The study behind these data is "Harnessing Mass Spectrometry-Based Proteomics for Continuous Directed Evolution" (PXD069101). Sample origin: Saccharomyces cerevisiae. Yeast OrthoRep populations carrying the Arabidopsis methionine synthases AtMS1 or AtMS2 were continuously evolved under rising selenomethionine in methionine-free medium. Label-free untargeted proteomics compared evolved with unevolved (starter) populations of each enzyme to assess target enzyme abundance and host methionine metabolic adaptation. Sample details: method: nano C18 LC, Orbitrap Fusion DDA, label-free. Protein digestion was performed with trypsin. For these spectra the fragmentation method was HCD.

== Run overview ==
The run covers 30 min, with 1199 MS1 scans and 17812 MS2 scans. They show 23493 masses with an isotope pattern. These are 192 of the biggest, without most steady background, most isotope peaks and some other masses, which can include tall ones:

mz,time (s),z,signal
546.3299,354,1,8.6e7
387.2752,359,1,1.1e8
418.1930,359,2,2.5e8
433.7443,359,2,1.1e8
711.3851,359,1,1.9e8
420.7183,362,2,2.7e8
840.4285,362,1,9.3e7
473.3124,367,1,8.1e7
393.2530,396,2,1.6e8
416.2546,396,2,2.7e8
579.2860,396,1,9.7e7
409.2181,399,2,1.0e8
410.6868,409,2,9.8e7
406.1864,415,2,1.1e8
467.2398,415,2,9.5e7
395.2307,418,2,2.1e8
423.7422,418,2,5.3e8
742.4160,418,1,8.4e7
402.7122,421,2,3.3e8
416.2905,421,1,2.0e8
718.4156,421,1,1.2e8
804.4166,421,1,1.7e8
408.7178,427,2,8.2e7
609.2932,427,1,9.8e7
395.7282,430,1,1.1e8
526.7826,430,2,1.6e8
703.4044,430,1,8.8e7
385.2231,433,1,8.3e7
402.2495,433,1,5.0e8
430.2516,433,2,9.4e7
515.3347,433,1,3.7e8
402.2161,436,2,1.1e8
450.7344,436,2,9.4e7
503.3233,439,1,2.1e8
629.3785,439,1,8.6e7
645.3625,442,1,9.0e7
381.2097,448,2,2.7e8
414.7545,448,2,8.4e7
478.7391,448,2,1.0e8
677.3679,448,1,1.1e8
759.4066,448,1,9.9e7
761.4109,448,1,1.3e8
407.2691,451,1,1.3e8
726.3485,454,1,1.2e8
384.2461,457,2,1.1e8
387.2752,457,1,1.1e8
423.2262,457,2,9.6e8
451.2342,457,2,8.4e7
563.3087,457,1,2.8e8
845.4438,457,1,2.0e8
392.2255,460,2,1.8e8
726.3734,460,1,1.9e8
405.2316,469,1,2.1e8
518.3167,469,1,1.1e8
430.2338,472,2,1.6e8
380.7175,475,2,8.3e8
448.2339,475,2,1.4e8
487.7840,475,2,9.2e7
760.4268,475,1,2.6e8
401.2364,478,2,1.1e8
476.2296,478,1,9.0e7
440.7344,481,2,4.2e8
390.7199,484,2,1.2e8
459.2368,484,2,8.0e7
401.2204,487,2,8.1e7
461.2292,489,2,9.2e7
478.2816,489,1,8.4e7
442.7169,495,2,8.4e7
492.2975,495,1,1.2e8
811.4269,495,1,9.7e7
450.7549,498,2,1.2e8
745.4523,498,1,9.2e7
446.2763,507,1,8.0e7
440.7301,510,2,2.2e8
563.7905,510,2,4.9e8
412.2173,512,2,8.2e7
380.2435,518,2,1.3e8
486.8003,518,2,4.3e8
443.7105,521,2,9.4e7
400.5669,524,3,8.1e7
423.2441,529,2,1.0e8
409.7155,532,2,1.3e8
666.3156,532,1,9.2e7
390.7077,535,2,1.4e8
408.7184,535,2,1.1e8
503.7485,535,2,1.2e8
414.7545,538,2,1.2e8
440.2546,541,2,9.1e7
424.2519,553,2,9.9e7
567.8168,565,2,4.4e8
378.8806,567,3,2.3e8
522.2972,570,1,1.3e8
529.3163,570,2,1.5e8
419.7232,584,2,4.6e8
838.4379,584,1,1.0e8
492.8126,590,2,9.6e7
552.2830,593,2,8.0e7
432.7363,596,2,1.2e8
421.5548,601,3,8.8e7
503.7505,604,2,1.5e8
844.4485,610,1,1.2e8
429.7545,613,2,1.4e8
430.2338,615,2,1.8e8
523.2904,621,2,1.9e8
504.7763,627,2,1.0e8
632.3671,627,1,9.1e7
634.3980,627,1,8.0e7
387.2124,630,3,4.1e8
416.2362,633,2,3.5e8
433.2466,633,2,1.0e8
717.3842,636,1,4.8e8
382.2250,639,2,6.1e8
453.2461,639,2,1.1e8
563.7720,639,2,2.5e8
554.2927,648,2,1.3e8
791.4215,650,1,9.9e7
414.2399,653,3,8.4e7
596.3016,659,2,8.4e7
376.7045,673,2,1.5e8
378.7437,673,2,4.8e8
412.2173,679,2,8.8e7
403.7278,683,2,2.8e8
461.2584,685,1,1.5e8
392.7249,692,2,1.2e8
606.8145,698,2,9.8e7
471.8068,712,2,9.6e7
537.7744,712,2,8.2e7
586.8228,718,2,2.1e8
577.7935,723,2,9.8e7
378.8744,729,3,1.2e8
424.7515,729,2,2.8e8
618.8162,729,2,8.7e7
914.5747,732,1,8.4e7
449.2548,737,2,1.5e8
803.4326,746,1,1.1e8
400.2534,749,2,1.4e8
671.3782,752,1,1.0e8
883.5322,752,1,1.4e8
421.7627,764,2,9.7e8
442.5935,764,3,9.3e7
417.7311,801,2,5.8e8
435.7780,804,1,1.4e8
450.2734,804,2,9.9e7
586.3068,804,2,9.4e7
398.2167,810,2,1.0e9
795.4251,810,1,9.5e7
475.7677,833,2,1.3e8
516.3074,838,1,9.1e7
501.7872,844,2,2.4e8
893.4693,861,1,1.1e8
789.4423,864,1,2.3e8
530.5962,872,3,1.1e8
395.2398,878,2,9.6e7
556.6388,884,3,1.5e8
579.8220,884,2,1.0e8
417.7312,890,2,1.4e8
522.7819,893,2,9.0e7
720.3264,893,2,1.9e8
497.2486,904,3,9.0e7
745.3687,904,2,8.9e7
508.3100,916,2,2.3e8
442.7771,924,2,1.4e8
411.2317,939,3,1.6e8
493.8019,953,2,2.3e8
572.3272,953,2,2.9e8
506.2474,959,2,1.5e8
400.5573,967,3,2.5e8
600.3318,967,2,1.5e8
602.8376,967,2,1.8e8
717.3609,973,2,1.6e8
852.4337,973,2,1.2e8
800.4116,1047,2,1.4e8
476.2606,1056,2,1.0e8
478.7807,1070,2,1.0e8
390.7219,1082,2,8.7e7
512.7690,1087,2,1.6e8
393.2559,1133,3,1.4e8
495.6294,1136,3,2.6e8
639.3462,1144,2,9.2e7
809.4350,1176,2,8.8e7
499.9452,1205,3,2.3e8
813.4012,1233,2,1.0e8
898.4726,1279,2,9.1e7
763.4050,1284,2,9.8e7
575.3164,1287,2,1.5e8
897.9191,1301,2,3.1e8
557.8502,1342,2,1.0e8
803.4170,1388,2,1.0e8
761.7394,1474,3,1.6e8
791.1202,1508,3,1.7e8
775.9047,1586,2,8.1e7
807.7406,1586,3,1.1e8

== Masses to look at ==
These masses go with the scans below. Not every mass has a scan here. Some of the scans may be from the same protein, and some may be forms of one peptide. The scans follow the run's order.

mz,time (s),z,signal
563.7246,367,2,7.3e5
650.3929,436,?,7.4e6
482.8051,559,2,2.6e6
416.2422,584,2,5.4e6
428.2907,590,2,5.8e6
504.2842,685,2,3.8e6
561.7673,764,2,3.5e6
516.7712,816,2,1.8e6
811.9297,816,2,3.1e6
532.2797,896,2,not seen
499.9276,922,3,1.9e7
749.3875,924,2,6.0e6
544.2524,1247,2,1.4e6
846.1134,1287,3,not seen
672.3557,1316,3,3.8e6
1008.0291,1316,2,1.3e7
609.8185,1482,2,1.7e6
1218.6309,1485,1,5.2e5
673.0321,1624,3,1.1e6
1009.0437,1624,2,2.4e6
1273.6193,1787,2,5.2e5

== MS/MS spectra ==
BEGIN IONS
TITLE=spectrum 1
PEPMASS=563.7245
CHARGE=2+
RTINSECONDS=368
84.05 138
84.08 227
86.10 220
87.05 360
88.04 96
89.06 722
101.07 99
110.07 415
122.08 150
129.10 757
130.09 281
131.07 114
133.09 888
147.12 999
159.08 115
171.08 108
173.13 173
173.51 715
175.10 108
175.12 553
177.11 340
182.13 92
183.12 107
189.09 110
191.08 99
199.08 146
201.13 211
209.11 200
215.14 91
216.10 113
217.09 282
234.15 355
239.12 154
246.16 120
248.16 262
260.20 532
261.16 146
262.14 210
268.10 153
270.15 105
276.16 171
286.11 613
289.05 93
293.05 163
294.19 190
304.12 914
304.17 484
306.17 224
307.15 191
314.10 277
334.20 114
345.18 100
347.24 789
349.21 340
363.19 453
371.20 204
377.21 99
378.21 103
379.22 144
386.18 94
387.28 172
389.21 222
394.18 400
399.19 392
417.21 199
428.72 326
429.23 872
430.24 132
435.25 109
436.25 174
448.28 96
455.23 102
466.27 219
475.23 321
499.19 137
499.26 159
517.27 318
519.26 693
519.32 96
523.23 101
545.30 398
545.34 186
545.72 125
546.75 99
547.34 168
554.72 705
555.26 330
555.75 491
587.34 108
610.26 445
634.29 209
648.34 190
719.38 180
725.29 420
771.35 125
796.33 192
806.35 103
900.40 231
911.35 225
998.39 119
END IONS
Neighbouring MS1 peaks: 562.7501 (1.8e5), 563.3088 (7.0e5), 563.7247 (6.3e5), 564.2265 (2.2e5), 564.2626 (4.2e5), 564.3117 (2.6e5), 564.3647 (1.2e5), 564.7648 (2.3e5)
Leading candidate: QSDADSESC(+57.02)K
Conf.: 0.99
From: Peroxiredoxin AHP1 (AHP1, P38013)
Fragment matches: 147.12 y1, 307.15 y2, 394.18 y3, 523.23 y4, 610.26 y5, 725.29 y6, 796.33 y7, 911.35 y8, 998.39 y9, 216.10 b2, 129.10 y1-H2O, 130.09 y1-NH3, 199.08 b2-NH3, 314.10 b3-NH3, 499.19 b5-H2O, 101.07 a1, 554.72 parent-H2O++, 84.05 imm. E-H2O, 84.08 imm. K-NH3, 88.04 imm. D

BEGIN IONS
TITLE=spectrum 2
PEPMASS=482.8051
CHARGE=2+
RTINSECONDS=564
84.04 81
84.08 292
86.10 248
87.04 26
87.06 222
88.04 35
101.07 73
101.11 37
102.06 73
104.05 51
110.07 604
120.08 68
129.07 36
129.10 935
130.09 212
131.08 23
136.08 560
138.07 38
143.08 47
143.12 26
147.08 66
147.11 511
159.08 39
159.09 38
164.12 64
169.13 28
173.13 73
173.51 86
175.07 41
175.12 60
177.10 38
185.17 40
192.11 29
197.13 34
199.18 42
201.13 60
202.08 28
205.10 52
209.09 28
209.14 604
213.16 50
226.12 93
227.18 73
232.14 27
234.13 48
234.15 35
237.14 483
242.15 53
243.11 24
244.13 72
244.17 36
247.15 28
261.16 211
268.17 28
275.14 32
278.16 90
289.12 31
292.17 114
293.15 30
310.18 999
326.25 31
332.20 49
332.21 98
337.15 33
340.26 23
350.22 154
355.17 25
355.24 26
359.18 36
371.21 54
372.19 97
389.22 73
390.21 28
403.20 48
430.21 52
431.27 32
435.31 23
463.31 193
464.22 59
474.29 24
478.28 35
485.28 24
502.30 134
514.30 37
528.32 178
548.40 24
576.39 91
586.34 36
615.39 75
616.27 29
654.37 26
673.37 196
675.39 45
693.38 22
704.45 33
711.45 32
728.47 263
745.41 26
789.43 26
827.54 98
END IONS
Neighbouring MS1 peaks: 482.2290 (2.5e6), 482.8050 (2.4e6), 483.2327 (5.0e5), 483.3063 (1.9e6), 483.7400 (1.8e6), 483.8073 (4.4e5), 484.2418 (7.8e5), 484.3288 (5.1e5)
Leading candidate: HVIILQNK
Conf.: 0.99
From: Eukaryotic translation initiation factor 2 subunit gamma (GCD11, P32481)
Fragment matches: 147.11 y1, 261.16 y2, 389.22 y3, 502.30 y4, 615.39 y5, 728.47 y6, 827.54 y7, 237.14 b2, 350.22 b3, 463.31 b4, 576.39 b5, 704.45 b6, 129.10 y1-H2O, 130.09 y1-NH3, 244.13 y2-NH3, 371.21 y3-H2O, 372.19 y3-NH3, 485.28 y4-NH3, 711.45 y6-NH3, 332.21 b3-H2O, 209.14 a2, 435.31 a4, 548.40 a5, 474.29 parent-NH3++, 185.17 VI-CO internal, 199.18 II-CO internal, 213.16 VI internal, 227.18 II internal, 242.15 LQ internal, 243.11 QN internal, 326.25 VII internal, 340.26 IIL internal, 355.24 ILQ internal, 84.04 imm. Q-NH3, 84.08 imm. K-NH3, 86.10 imm. L/I, 87.06 imm. N, 101.07 imm. Q, 101.11 imm. K, 110.07 imm. H

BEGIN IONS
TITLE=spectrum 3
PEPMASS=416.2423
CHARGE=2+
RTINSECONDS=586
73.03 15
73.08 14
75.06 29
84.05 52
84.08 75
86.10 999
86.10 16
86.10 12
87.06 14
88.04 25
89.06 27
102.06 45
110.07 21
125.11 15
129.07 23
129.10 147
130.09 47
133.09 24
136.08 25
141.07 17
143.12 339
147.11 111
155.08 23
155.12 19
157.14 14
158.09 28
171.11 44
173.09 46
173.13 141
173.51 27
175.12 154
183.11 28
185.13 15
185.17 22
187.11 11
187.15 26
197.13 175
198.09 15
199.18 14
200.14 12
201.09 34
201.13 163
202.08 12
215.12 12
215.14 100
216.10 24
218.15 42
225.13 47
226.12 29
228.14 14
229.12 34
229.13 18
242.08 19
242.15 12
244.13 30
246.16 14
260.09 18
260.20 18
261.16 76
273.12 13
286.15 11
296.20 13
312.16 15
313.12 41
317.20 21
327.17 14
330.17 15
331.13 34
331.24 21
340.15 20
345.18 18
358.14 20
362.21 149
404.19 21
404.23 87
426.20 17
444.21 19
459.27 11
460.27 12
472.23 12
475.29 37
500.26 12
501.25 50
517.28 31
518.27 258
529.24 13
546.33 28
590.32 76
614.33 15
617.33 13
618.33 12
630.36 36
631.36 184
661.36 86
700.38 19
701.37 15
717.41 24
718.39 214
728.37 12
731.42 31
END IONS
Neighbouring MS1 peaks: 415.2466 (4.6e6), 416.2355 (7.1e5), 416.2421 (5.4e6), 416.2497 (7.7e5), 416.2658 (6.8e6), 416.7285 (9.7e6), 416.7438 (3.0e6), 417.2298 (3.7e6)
Leading candidate: LSINSAAR
Conf.: 0.98
From: Proteasome subunit beta type-6 (PRE7, P23724)
Fragment matches: 175.12 y1, 246.16 y2, 317.20 y3, 404.23 y4, 518.27 y5, 631.36 y6, 718.39 y7, 201.13 b2, 158.09 y1-NH3, 229.13 y2-NH3, 500.26 y5-H2O, 501.25 y5-NH3, 614.33 y6-NH3, 700.38 y7-H2O, 701.37 y7-NH3, 183.11 b2-H2O, 296.20 b3-H2O, 173.13 a2, 200.14 IN-CO internal, 202.08 NS internal, 228.14 IN internal, 273.12 NSA internal, 86.10 imm. L/I, 87.06 imm. N

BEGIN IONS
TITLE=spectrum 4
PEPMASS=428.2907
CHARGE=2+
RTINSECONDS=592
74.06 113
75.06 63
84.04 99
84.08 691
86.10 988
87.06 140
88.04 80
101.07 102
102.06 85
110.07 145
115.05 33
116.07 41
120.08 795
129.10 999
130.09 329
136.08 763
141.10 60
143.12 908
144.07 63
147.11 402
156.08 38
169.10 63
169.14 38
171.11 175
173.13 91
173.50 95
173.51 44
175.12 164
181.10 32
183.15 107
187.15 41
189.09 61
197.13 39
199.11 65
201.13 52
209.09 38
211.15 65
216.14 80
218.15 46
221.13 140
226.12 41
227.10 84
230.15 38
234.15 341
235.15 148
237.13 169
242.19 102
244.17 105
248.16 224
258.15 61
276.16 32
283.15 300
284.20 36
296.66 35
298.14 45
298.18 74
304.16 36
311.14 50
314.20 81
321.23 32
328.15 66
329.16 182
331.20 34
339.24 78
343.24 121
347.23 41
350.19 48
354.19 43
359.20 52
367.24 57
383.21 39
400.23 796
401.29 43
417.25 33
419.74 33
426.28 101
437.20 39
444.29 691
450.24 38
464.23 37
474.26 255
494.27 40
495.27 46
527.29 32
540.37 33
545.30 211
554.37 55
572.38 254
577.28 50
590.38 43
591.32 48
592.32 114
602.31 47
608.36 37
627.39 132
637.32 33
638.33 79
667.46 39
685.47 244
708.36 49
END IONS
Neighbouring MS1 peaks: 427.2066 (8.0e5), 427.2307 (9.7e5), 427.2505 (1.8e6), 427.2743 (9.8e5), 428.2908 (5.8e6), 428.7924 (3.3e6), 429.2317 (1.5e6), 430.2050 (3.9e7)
Leading candidate: KLGIPLSK
Conf.: 0.80
From: Ribose-phosphate pyrophosphokinase 4 (PRS4, P38063), if the peptide is right
Fragment matches: 147.11 y1, 234.15 y2, 347.23 y3, 444.29 y4, 242.19 b2, 129.10 y1-H2O, 130.09 y1-NH3, 216.14 y2-H2O, 426.28 y4-H2O, 284.20 LGI internal, 298.18 PLS internal, 84.08 imm. K-NH3, 86.10 imm. L/I

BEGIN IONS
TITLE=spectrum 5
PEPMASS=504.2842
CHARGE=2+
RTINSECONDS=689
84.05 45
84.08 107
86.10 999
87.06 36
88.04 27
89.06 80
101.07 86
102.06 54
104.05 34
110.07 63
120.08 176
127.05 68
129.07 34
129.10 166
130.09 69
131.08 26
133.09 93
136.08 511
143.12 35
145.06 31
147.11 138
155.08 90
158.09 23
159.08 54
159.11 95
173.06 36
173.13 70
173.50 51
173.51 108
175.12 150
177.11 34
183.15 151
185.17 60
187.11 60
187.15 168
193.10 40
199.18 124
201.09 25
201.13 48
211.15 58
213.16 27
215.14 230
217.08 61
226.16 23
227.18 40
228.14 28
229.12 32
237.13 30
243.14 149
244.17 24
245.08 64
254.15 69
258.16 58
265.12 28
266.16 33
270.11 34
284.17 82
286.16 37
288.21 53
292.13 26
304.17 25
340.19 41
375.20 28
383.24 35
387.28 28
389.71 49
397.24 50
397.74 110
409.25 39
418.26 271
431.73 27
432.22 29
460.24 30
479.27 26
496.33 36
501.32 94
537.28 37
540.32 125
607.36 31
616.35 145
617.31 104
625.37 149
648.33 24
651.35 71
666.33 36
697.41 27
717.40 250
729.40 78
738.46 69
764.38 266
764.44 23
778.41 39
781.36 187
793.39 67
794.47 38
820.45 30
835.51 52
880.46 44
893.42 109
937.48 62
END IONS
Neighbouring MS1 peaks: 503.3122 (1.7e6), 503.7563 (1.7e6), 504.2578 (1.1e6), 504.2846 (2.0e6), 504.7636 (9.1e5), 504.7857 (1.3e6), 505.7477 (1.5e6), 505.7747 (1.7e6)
Leading candidate: GDPIEIVHK
Conf.: 0.99
From: DnaJ homolog 1, mitochondrial (MDJ1, P35191)
Fragment matches: 147.11 y1, 284.17 y2, 383.24 y3, 496.33 y4, 625.37 y5, 738.46 y6, 835.51 y7, 418.26 y7++, 173.06 b2, 270.11 b3, 129.10 y1-H2O, 130.09 y1-NH3, 266.16 y2-H2O, 607.36 y5-H2O, 409.25 y7-H2O++, 145.06 a2, 340.19 PIE internal, 479.27 EIVH internal, 84.05 imm. E-H2O, 84.08 imm. K-NH3, 86.10 imm. L/I, 88.04 imm. D, 102.06 imm. E, 110.07 imm. H

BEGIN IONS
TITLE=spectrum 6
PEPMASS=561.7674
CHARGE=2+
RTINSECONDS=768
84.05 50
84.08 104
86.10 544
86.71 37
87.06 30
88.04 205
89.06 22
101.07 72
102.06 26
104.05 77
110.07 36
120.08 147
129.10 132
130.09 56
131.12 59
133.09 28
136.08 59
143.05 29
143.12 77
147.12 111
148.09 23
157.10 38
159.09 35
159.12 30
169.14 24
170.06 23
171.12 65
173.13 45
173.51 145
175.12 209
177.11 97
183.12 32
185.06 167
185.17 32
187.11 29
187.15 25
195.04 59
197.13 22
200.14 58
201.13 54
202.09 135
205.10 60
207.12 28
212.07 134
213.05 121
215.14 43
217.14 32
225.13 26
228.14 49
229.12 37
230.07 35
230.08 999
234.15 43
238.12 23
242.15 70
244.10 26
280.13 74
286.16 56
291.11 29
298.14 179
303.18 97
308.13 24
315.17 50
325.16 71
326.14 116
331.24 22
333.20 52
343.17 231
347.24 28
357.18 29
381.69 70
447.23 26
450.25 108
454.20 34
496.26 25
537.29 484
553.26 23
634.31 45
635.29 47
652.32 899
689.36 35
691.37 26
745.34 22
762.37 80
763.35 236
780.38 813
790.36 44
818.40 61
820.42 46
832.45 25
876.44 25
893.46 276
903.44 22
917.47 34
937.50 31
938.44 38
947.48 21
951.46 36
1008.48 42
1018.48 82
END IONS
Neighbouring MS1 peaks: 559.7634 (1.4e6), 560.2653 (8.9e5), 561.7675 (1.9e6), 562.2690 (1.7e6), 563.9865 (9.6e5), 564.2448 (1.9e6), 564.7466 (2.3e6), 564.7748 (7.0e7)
Leading candidate: DNLQDSFQR
Conf.: 0.99
From: D-3-phosphoglycerate dehydrogenase 2 (SER33, P40510)
Fragment matches: 175.12 y1, 303.18 y2, 450.25 y3, 537.29 y4, 652.32 y5, 780.38 y6, 893.46 y7, 447.23 y7++, 230.08 b2, 343.17 b3, 286.16 y2-NH3, 634.31 y5-H2O, 635.29 y5-NH3, 762.37 y6-H2O, 763.35 y6-NH3, 381.69 y6-H2O++, 876.44 y7-NH3, 212.07 b2-H2O, 213.05 b2-NH3, 325.16 b3-H2O, 326.14 b3-NH3, 454.20 b4-NH3, 88.04 a1, 202.09 a2, 315.17 a3, 553.26 parent-NH3++, 200.14 NL-CO internal, 228.14 NL internal, 242.15 LQ internal, 244.10 QD internal, 357.18 LQD internal, 84.05 imm. Q-NH3, 86.10 imm. L/I, 87.06 imm. N, 101.07 imm. Q, 120.08 imm. F

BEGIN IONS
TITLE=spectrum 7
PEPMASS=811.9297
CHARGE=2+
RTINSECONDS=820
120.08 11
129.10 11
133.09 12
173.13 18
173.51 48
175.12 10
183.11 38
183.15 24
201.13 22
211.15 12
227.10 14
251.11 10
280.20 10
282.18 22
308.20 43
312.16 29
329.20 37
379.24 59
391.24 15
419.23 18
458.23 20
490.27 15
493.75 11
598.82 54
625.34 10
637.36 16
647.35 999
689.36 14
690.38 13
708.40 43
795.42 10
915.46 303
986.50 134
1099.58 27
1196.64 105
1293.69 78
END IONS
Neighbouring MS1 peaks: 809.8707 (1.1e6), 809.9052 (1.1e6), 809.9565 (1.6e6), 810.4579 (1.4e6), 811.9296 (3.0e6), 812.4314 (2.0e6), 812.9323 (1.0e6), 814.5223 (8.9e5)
Leading candidate: VTEPPIAPESATTPGR
Conf.: 0.99
From: UV excision repair protein RAD23 (RAD23, P32628)
Fragment matches: 175.12 y1, 329.20 y3, 689.36 y7, 915.46 y9, 458.23 y9++, 986.50 y10, 493.75 y10++, 1099.58 y11, 1196.64 y12, 598.82 y12++, 1293.69 y13, 647.35 y13++, 201.13 b2, 637.36 b6, 708.40 b7, 183.11 b2-H2O, 312.16 b3-H2O, 690.38 b7-H2O, 173.13 a2, 183.15 PI-CO internal, 211.15 PI internal, 227.10 EP internal, 282.18 PIA internal, 308.20 PPI internal, 379.24 PPIA internal

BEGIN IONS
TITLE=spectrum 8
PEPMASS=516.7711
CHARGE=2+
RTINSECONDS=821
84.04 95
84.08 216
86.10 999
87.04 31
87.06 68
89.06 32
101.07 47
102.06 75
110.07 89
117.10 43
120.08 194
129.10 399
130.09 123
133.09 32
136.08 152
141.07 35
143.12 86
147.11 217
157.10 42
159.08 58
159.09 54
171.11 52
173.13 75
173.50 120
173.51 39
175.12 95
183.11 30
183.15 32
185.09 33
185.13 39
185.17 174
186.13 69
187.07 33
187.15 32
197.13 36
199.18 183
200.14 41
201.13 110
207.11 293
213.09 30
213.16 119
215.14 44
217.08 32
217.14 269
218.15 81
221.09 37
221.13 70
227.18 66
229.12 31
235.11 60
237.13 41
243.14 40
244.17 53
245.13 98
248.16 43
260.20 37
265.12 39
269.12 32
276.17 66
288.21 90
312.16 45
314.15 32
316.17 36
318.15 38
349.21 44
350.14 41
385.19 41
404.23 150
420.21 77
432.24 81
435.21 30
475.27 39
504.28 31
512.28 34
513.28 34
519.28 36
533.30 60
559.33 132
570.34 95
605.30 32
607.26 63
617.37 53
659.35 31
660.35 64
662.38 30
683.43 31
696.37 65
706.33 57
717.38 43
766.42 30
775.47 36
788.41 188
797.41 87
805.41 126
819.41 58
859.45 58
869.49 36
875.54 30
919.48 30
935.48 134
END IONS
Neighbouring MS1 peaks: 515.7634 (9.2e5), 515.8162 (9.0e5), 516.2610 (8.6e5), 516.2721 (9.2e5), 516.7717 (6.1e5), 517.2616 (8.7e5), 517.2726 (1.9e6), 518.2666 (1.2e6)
Leading candidate: PFANQAWAK
Conf.: 0.99
From: Peroxiredoxin AHP1 (AHP1, P38013)
Fragment matches: 147.11 y1, 218.15 y2, 404.23 y3, 475.27 y4, 717.38 y6, 788.41 y7, 935.48 y8, 245.13 b2, 316.17 b3, 129.10 y1-H2O, 130.09 y1-NH3, 200.14 y2-H2O, 201.13 y2-NH3, 217.14 a2, 314.15 ANQ internal, 385.19 ANQA internal, 84.04 imm. Q-NH3, 84.08 imm. K-NH3, 87.06 imm. N, 101.07 imm. Q, 120.08 imm. F, 159.09 imm. W

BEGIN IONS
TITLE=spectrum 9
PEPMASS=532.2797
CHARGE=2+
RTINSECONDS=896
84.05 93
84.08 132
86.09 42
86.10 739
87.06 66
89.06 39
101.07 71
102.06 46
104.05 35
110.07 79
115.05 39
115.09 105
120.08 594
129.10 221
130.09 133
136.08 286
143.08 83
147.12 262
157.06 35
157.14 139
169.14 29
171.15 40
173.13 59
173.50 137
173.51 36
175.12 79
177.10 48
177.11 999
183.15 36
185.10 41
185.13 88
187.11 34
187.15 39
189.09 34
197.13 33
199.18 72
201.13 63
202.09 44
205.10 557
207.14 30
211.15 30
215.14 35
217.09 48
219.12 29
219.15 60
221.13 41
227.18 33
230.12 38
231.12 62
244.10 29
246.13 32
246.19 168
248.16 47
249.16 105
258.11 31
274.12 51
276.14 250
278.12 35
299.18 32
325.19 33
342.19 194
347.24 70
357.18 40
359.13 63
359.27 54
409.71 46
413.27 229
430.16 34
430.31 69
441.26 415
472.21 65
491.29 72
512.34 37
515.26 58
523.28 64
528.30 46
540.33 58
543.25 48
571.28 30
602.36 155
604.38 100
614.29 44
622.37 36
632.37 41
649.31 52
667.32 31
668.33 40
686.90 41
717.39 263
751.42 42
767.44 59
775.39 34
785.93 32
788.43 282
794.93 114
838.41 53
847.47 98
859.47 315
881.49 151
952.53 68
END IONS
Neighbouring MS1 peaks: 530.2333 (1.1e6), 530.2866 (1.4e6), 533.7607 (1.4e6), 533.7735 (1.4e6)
Leading candidate: GFAADGDALVK
Conf.: 0.99
From: Proteasome subunit beta type-6 (PRE7, P23724)
Fragment matches: 147.12 y1, 246.19 y2, 359.27 y3, 430.31 y4, 602.36 y6, 717.39 y7, 788.43 y8, 859.47 y9, 205.10 b2, 276.14 b3, 129.10 y1-H2O, 130.09 y1-NH3, 177.11 a2, 523.28 parent-H2O++, 115.09 AA-CO internal, 143.08 AA internal, 157.14 AL-CO internal, 185.13 AL internal, 219.12 FA internal, 244.10 ADG internal, 258.11 AAD internal, 357.18 GDAL internal, 359.13 ADGD internal, 84.08 imm. K-NH3, 86.10 imm. L/I, 120.08 imm. F

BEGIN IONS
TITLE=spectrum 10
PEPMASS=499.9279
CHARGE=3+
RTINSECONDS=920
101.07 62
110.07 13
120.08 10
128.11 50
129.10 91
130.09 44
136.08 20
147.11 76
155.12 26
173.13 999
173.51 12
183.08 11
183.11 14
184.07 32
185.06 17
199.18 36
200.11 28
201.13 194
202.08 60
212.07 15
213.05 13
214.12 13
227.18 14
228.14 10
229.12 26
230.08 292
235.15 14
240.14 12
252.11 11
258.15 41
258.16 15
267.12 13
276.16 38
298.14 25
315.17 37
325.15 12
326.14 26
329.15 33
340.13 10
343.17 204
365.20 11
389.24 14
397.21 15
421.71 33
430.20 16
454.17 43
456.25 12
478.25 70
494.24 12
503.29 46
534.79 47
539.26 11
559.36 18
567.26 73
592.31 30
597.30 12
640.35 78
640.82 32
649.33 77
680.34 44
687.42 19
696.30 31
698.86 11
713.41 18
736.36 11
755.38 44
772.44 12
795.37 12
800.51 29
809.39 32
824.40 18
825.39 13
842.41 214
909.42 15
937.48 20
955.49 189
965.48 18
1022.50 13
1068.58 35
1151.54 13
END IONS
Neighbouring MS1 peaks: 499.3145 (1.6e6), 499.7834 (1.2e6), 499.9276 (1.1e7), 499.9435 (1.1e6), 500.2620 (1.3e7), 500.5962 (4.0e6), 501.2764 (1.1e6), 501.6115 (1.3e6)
Leading candidate: TVNDILSDHNIEK
Conf.: 0.99
From: D-3-phosphoglycerate dehydrogenase 2 (SER33, P40510)
Fragment matches: 147.11 y1, 276.16 y2, 389.24 y3, 503.29 y4, 640.35 y5, 755.38 y6, 842.41 y7, 421.71 y7++, 955.49 y8, 478.25 y8++, 1068.58 y9, 534.79 y9++, 592.31 y10++, 649.33 y11++, 698.86 y12++, 201.13 b2, 315.17 b3, 430.20 b4, 129.10 y1-H2O, 130.09 y1-NH3, 258.15 y2-H2O, 824.40 y7-H2O, 825.39 y7-NH3, 937.48 y8-H2O, 640.82 y11-NH3++, 183.11 b2-H2O, 298.14 b3-NH3, 173.13 a2, 199.18 IL-CO internal, 202.08 ND-CO internal, 214.12 VN internal, 227.18 IL internal, 228.14 NI internal, 229.12 DI internal, 230.08 ND internal, 252.11 HN internal, 329.15 VND internal, 340.13 SDH internal, 343.17 NDI internal, 365.20 HNI internal, 454.17 SDHN internal, 456.25 NDIL internal, 494.24 HNIE internal, 110.07 imm. H

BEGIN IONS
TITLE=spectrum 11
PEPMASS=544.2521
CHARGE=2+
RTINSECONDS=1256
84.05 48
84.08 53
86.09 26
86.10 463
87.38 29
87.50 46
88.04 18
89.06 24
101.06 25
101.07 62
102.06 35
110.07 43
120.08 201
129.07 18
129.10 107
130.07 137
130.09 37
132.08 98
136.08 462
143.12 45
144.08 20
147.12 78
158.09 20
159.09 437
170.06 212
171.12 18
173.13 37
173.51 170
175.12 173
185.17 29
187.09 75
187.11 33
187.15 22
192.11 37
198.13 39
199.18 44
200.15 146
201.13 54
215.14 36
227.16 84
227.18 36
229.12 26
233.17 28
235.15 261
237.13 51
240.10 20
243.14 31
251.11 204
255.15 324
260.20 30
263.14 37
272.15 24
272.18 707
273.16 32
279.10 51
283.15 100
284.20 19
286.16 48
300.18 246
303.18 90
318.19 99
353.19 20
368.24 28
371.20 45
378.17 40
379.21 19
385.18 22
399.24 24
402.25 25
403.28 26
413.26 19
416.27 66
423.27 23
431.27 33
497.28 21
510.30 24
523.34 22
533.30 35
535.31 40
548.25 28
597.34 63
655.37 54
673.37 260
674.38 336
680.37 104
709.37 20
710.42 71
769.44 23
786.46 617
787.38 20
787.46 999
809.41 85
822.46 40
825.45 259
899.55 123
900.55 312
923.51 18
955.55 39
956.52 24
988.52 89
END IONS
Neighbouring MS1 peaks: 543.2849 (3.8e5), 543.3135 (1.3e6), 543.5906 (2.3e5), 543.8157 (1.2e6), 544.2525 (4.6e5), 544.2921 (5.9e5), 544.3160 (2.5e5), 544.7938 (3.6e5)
Leading candidate: DYEFMNIR
Conf.: 0.98
From: Cytochrome c oxidase subunit 13, mitochondrial (COX13, P32799)
Fragment matches: 175.12 y1, 402.25 y3, 533.30 y4, 680.37 y5, 809.41 y6, 279.10 b2, 158.09 y1-NH3, 88.04 a1, 251.11 a2, 84.05 imm. E-H2O, 86.10 imm. L/I, 102.06 imm. E, 120.08 imm. F, 136.08 imm. Y

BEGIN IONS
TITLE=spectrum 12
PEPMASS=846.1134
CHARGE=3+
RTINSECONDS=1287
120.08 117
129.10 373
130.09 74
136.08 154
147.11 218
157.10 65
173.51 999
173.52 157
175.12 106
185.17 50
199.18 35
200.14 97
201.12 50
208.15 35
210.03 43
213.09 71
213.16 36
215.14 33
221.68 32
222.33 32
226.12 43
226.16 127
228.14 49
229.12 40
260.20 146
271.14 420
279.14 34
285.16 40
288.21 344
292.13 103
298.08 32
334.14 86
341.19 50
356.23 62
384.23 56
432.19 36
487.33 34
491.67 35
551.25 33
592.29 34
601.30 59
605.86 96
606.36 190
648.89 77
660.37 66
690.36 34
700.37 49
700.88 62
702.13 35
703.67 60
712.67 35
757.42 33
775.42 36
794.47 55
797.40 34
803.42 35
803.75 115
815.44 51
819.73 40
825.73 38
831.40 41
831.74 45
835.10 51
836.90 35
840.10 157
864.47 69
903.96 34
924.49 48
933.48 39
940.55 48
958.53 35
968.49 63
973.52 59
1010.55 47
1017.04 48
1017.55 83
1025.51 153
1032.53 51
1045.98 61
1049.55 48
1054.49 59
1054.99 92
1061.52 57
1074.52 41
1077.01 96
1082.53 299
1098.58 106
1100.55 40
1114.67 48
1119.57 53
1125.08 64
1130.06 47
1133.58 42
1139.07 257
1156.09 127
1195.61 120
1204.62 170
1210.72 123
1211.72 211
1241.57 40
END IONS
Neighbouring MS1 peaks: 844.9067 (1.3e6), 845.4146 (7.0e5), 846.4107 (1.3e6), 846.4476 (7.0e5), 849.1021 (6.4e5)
Leading candidate: KPDYSSQTFADSLRPINENIIK
Conf.: 0.99
From: Adenylyl cyclase-associated protein (SRV2, P17555)
Fragment matches: 147.11 y1, 260.20 y2, 487.33 y4, 940.55 y8, 648.89 y11++, 973.52 y17++, 1017.04 y18++, 1098.58 y19++, 1156.09 y20++, 1204.62 y21++, 803.42 y21+++, 226.16 b2, 341.19 b3, 1054.49 b9, 903.96 b16++, 1025.51 b18++, 1082.53 b19++, 1139.07 b20++, 1195.61 b21++, 129.10 y1-H2O, 130.09 y1-NH3, 208.15 b2-H2O, 1130.06 b20-H2O++, 840.10 parent-H2O+++, 334.14 FAD internal, 120.08 imm. F, 136.08 imm. Y, 1017.55 y18++ M+1

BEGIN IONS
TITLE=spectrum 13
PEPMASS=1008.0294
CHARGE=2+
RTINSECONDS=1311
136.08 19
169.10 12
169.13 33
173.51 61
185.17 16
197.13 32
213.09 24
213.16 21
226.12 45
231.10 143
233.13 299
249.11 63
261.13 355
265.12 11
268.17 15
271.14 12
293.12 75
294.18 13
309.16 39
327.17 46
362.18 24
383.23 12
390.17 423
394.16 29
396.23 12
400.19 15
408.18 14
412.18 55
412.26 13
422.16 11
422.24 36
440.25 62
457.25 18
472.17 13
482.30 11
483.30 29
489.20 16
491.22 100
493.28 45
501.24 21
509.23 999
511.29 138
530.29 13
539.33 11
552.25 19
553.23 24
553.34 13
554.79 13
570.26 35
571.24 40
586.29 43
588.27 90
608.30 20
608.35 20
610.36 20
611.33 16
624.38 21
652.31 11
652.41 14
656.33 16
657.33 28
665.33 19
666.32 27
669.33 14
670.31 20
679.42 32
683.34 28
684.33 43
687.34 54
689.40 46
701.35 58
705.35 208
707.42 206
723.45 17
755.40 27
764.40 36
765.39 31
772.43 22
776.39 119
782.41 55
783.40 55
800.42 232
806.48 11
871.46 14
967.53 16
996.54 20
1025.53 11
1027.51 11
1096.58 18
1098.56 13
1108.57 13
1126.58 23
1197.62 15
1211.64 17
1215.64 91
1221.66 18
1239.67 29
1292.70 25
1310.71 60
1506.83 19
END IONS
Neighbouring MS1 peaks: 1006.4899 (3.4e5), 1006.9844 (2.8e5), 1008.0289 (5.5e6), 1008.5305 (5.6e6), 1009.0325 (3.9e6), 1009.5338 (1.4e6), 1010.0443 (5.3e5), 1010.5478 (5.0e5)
Leading candidate: IVSTEGNVPQTLAPVPYET
Conf.: 0.99
From: Large ribosomal subunit protein eL21A (RPL21A, Q02753) (or a close relative)
Fragment matches: 249.11 y2, 412.18 y3, 509.23 y4, 608.30 y5, 705.35 y6, 776.39 y7, 1215.64 y11, 213.16 b2, 530.29 b5, 701.35 b7, 800.42 b8, 1025.53 b10, 1126.58 b11, 1239.67 b12, 1310.71 b13, 1506.83 b15, 231.10 y2-H2O, 394.16 y3-H2O, 491.22 y4-H2O, 687.34 y6-H2O, 871.46 y8-H2O, 1197.62 y11-H2O, 383.23 b4-H2O, 683.34 b7-H2O, 684.33 b7-NH3, 782.41 b8-H2O, 783.40 b8-NH3, 1108.57 b11-H2O, 1221.66 b12-H2O, 1292.70 b13-H2O, 185.17 a2, 772.43 a8, 169.10 AP internal, 169.13 VP-CO internal, 197.13 VP internal, 226.12 PQ internal, 233.13 PY-CO internal, 261.13 PY internal, 265.12 YE-CO internal, 268.17 APV internal, 271.14 GNV internal, 293.12 YE internal, 294.18 PVP internal, 309.16 PQT-H2O internal, 327.17 PQT internal, 390.17 PYE internal, 400.19 EGNV internal, 440.25 PQTL internal, 457.25 PVPY internal, 511.29 PQTLA internal, 586.29 PVPYE internal, 608.35 PQTLAP internal, 136.08 imm. Y

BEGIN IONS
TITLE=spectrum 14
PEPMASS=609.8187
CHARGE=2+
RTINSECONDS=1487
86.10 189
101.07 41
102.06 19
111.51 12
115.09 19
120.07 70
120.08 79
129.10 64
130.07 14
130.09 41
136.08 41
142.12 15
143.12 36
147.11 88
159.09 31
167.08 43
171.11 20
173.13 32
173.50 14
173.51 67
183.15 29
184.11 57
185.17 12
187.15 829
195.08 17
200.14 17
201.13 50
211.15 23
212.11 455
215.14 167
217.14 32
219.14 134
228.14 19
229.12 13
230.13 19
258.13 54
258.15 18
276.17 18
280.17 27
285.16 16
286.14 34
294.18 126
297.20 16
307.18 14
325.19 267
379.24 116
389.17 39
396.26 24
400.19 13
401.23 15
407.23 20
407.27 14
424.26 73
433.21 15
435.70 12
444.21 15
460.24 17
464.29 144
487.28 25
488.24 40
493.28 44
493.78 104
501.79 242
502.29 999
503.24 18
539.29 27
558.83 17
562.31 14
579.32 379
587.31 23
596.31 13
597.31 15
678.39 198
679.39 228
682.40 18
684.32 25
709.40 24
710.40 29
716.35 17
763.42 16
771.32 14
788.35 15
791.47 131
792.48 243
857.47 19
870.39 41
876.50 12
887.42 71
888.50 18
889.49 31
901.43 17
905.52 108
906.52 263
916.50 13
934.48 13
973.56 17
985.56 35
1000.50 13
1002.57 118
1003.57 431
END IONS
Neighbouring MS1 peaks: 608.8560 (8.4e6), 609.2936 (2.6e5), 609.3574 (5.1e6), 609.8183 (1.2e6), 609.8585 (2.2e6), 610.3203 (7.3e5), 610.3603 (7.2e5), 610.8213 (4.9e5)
Leading candidate: WAMVVENGIVT
Conf.: 0.90
From: Peroxiredoxin AHP1 (AHP1, P38013)
Fragment matches: 120.07 y1, 219.14 y2, 258.13 b2, 389.17 b3, 488.24 b4, 587.31 b5, 716.35 b6, 887.42 b8, 1000.50 b9, 102.06 y1-H2O, 201.13 y2-H2O, 870.39 b8-NH3, 230.13 a2, 460.24 a4, 86.10 imm. L/I, 159.09 imm. W

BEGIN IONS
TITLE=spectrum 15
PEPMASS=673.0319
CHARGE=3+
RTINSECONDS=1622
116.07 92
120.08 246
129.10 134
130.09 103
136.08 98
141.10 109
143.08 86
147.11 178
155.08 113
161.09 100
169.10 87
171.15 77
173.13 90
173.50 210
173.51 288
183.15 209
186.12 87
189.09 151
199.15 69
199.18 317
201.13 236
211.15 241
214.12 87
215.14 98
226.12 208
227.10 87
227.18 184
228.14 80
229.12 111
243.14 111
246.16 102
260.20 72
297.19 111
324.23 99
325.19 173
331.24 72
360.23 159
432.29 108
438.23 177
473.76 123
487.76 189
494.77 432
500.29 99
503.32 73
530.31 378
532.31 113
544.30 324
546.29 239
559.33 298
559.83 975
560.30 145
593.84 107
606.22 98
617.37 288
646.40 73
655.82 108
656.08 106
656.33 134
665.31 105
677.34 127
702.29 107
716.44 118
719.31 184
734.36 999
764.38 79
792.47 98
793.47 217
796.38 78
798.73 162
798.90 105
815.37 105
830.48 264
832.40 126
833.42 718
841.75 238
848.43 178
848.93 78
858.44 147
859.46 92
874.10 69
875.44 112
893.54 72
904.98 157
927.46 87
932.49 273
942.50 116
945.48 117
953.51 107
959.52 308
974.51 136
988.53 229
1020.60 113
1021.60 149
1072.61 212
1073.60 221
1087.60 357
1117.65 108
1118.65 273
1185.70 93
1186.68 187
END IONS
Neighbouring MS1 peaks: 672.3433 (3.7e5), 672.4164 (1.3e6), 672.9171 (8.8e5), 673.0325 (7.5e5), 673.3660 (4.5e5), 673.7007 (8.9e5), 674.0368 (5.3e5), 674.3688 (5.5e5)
Leading candidate: STGDMNILLLENVNATAIK
Conf.: 0.99
From: D-3-phosphoglycerate dehydrogenase 2 (SER33, P40510)
Fragment matches: 147.11 y1, 260.20 y2, 331.24 y3, 432.29 y4, 503.32 y5, 617.37 y6, 716.44 y7, 830.48 y8, 959.52 y9, 1072.61 y10, 1185.70 y11, 189.09 b2, 606.22 b6, 719.31 b7, 832.40 b8, 945.48 b9, 129.10 y1-H2O, 130.09 y1-NH3, 942.50 y9-NH3, 702.29 b7-NH3, 815.37 b8-NH3, 161.09 a2, 1073.60 y10 M+1

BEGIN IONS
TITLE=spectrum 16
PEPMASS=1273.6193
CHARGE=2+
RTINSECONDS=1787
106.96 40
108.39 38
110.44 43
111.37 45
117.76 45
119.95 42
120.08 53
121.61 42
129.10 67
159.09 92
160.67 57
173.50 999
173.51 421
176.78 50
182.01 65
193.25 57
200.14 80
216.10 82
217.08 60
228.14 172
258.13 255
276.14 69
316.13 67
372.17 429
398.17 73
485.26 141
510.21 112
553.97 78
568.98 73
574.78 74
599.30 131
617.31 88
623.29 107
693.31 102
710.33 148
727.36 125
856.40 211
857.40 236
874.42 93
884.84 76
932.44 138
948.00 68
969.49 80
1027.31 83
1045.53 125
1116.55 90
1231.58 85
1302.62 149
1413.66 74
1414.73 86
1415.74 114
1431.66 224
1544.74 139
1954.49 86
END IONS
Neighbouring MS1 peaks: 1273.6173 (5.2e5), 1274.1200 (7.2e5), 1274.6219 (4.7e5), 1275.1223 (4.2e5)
Leading candidate: AWNLNQFQIEADFIGHNSNINT
Conf.: 0.99
From: Small ribosomal subunit protein RACK1 (ASC1, P38011)
Fragment matches: 856.40 y8, 969.49 y9, 1116.55 y10, 1231.58 y11, 1302.62 y12, 1431.66 y13, 1544.74 y14, 258.13 b2, 372.17 b3, 485.26 b4, 599.30 b5, 727.36 b6, 874.42 b7, 216.10 y2-H2O, 217.08 y2-NH3, 710.33 b6-NH3, 857.40 b7-NH3, 1413.66 b12-NH3, 200.14 NL-CO internal, 228.14 NL internal, 276.14 QF internal, 120.08 imm. F, 159.09 imm. W

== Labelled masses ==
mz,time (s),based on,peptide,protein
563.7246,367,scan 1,QSDADSESC(+57.02)K,AHP1
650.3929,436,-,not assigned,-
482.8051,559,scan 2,HVIILQNK,GCD11
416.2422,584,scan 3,LSINSAAR,PRE7
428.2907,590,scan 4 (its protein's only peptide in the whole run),KLGIPLSK (uncertain),"PRS4, if the peptide is right (rests on one peptide)"
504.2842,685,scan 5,GDPIEIVHK,MDJ1
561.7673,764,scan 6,DNLQDSFQR,SER33
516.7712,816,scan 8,PFANQAWAK,AHP1
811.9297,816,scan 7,VTEPPIAPESATTPGR,RAD23
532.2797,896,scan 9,GFAADGDALVK,PRE7
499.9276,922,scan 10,TVNDILSDHNIEK,SER33
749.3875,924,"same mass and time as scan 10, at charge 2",TVNDILSDHNIEK,SER33
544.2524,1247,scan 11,DYEFMNIR,COX13
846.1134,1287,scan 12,KPDYSSQTFADSLRPINENIIK,SRV2
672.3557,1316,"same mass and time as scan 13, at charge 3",IVSTEGNVPQTLAPVPYET,RPL21A (or a close relative)
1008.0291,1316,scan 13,IVSTEGNVPQTLAPVPYET,RPL21A (or a close relative)
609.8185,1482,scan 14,WAMVVENGIVT,AHP1
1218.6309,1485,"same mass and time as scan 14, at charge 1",WAMVVENGIVT,AHP1
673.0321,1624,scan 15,STGDMNILLLENVNATAIK,SER33
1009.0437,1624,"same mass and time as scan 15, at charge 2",STGDMNILLLENVNATAIK,SER33
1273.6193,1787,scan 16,AWNLNQFQIEADFIGHNSNINT,ASC1

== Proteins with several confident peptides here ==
- Scans 1, 8 and 14: 3 peptides of Peroxiredoxin AHP1 (AHP1, P38013). These scans cover residues 23-32, 94-102 and 142-152 of its 176 residues.
- Scans 3 and 9: 2 peptides of Proteasome subunit beta type-6 (PRE7, P23724). These scans cover residues 75-85 and 103-110 of its 241 residues.
- Scans 6, 10 and 15: 3 peptides of D-3-phosphoglycerate dehydrogenase 2 (SER33, P40510). These scans cover residues 7-15, 55-73 and 413-425 of its 469 residues.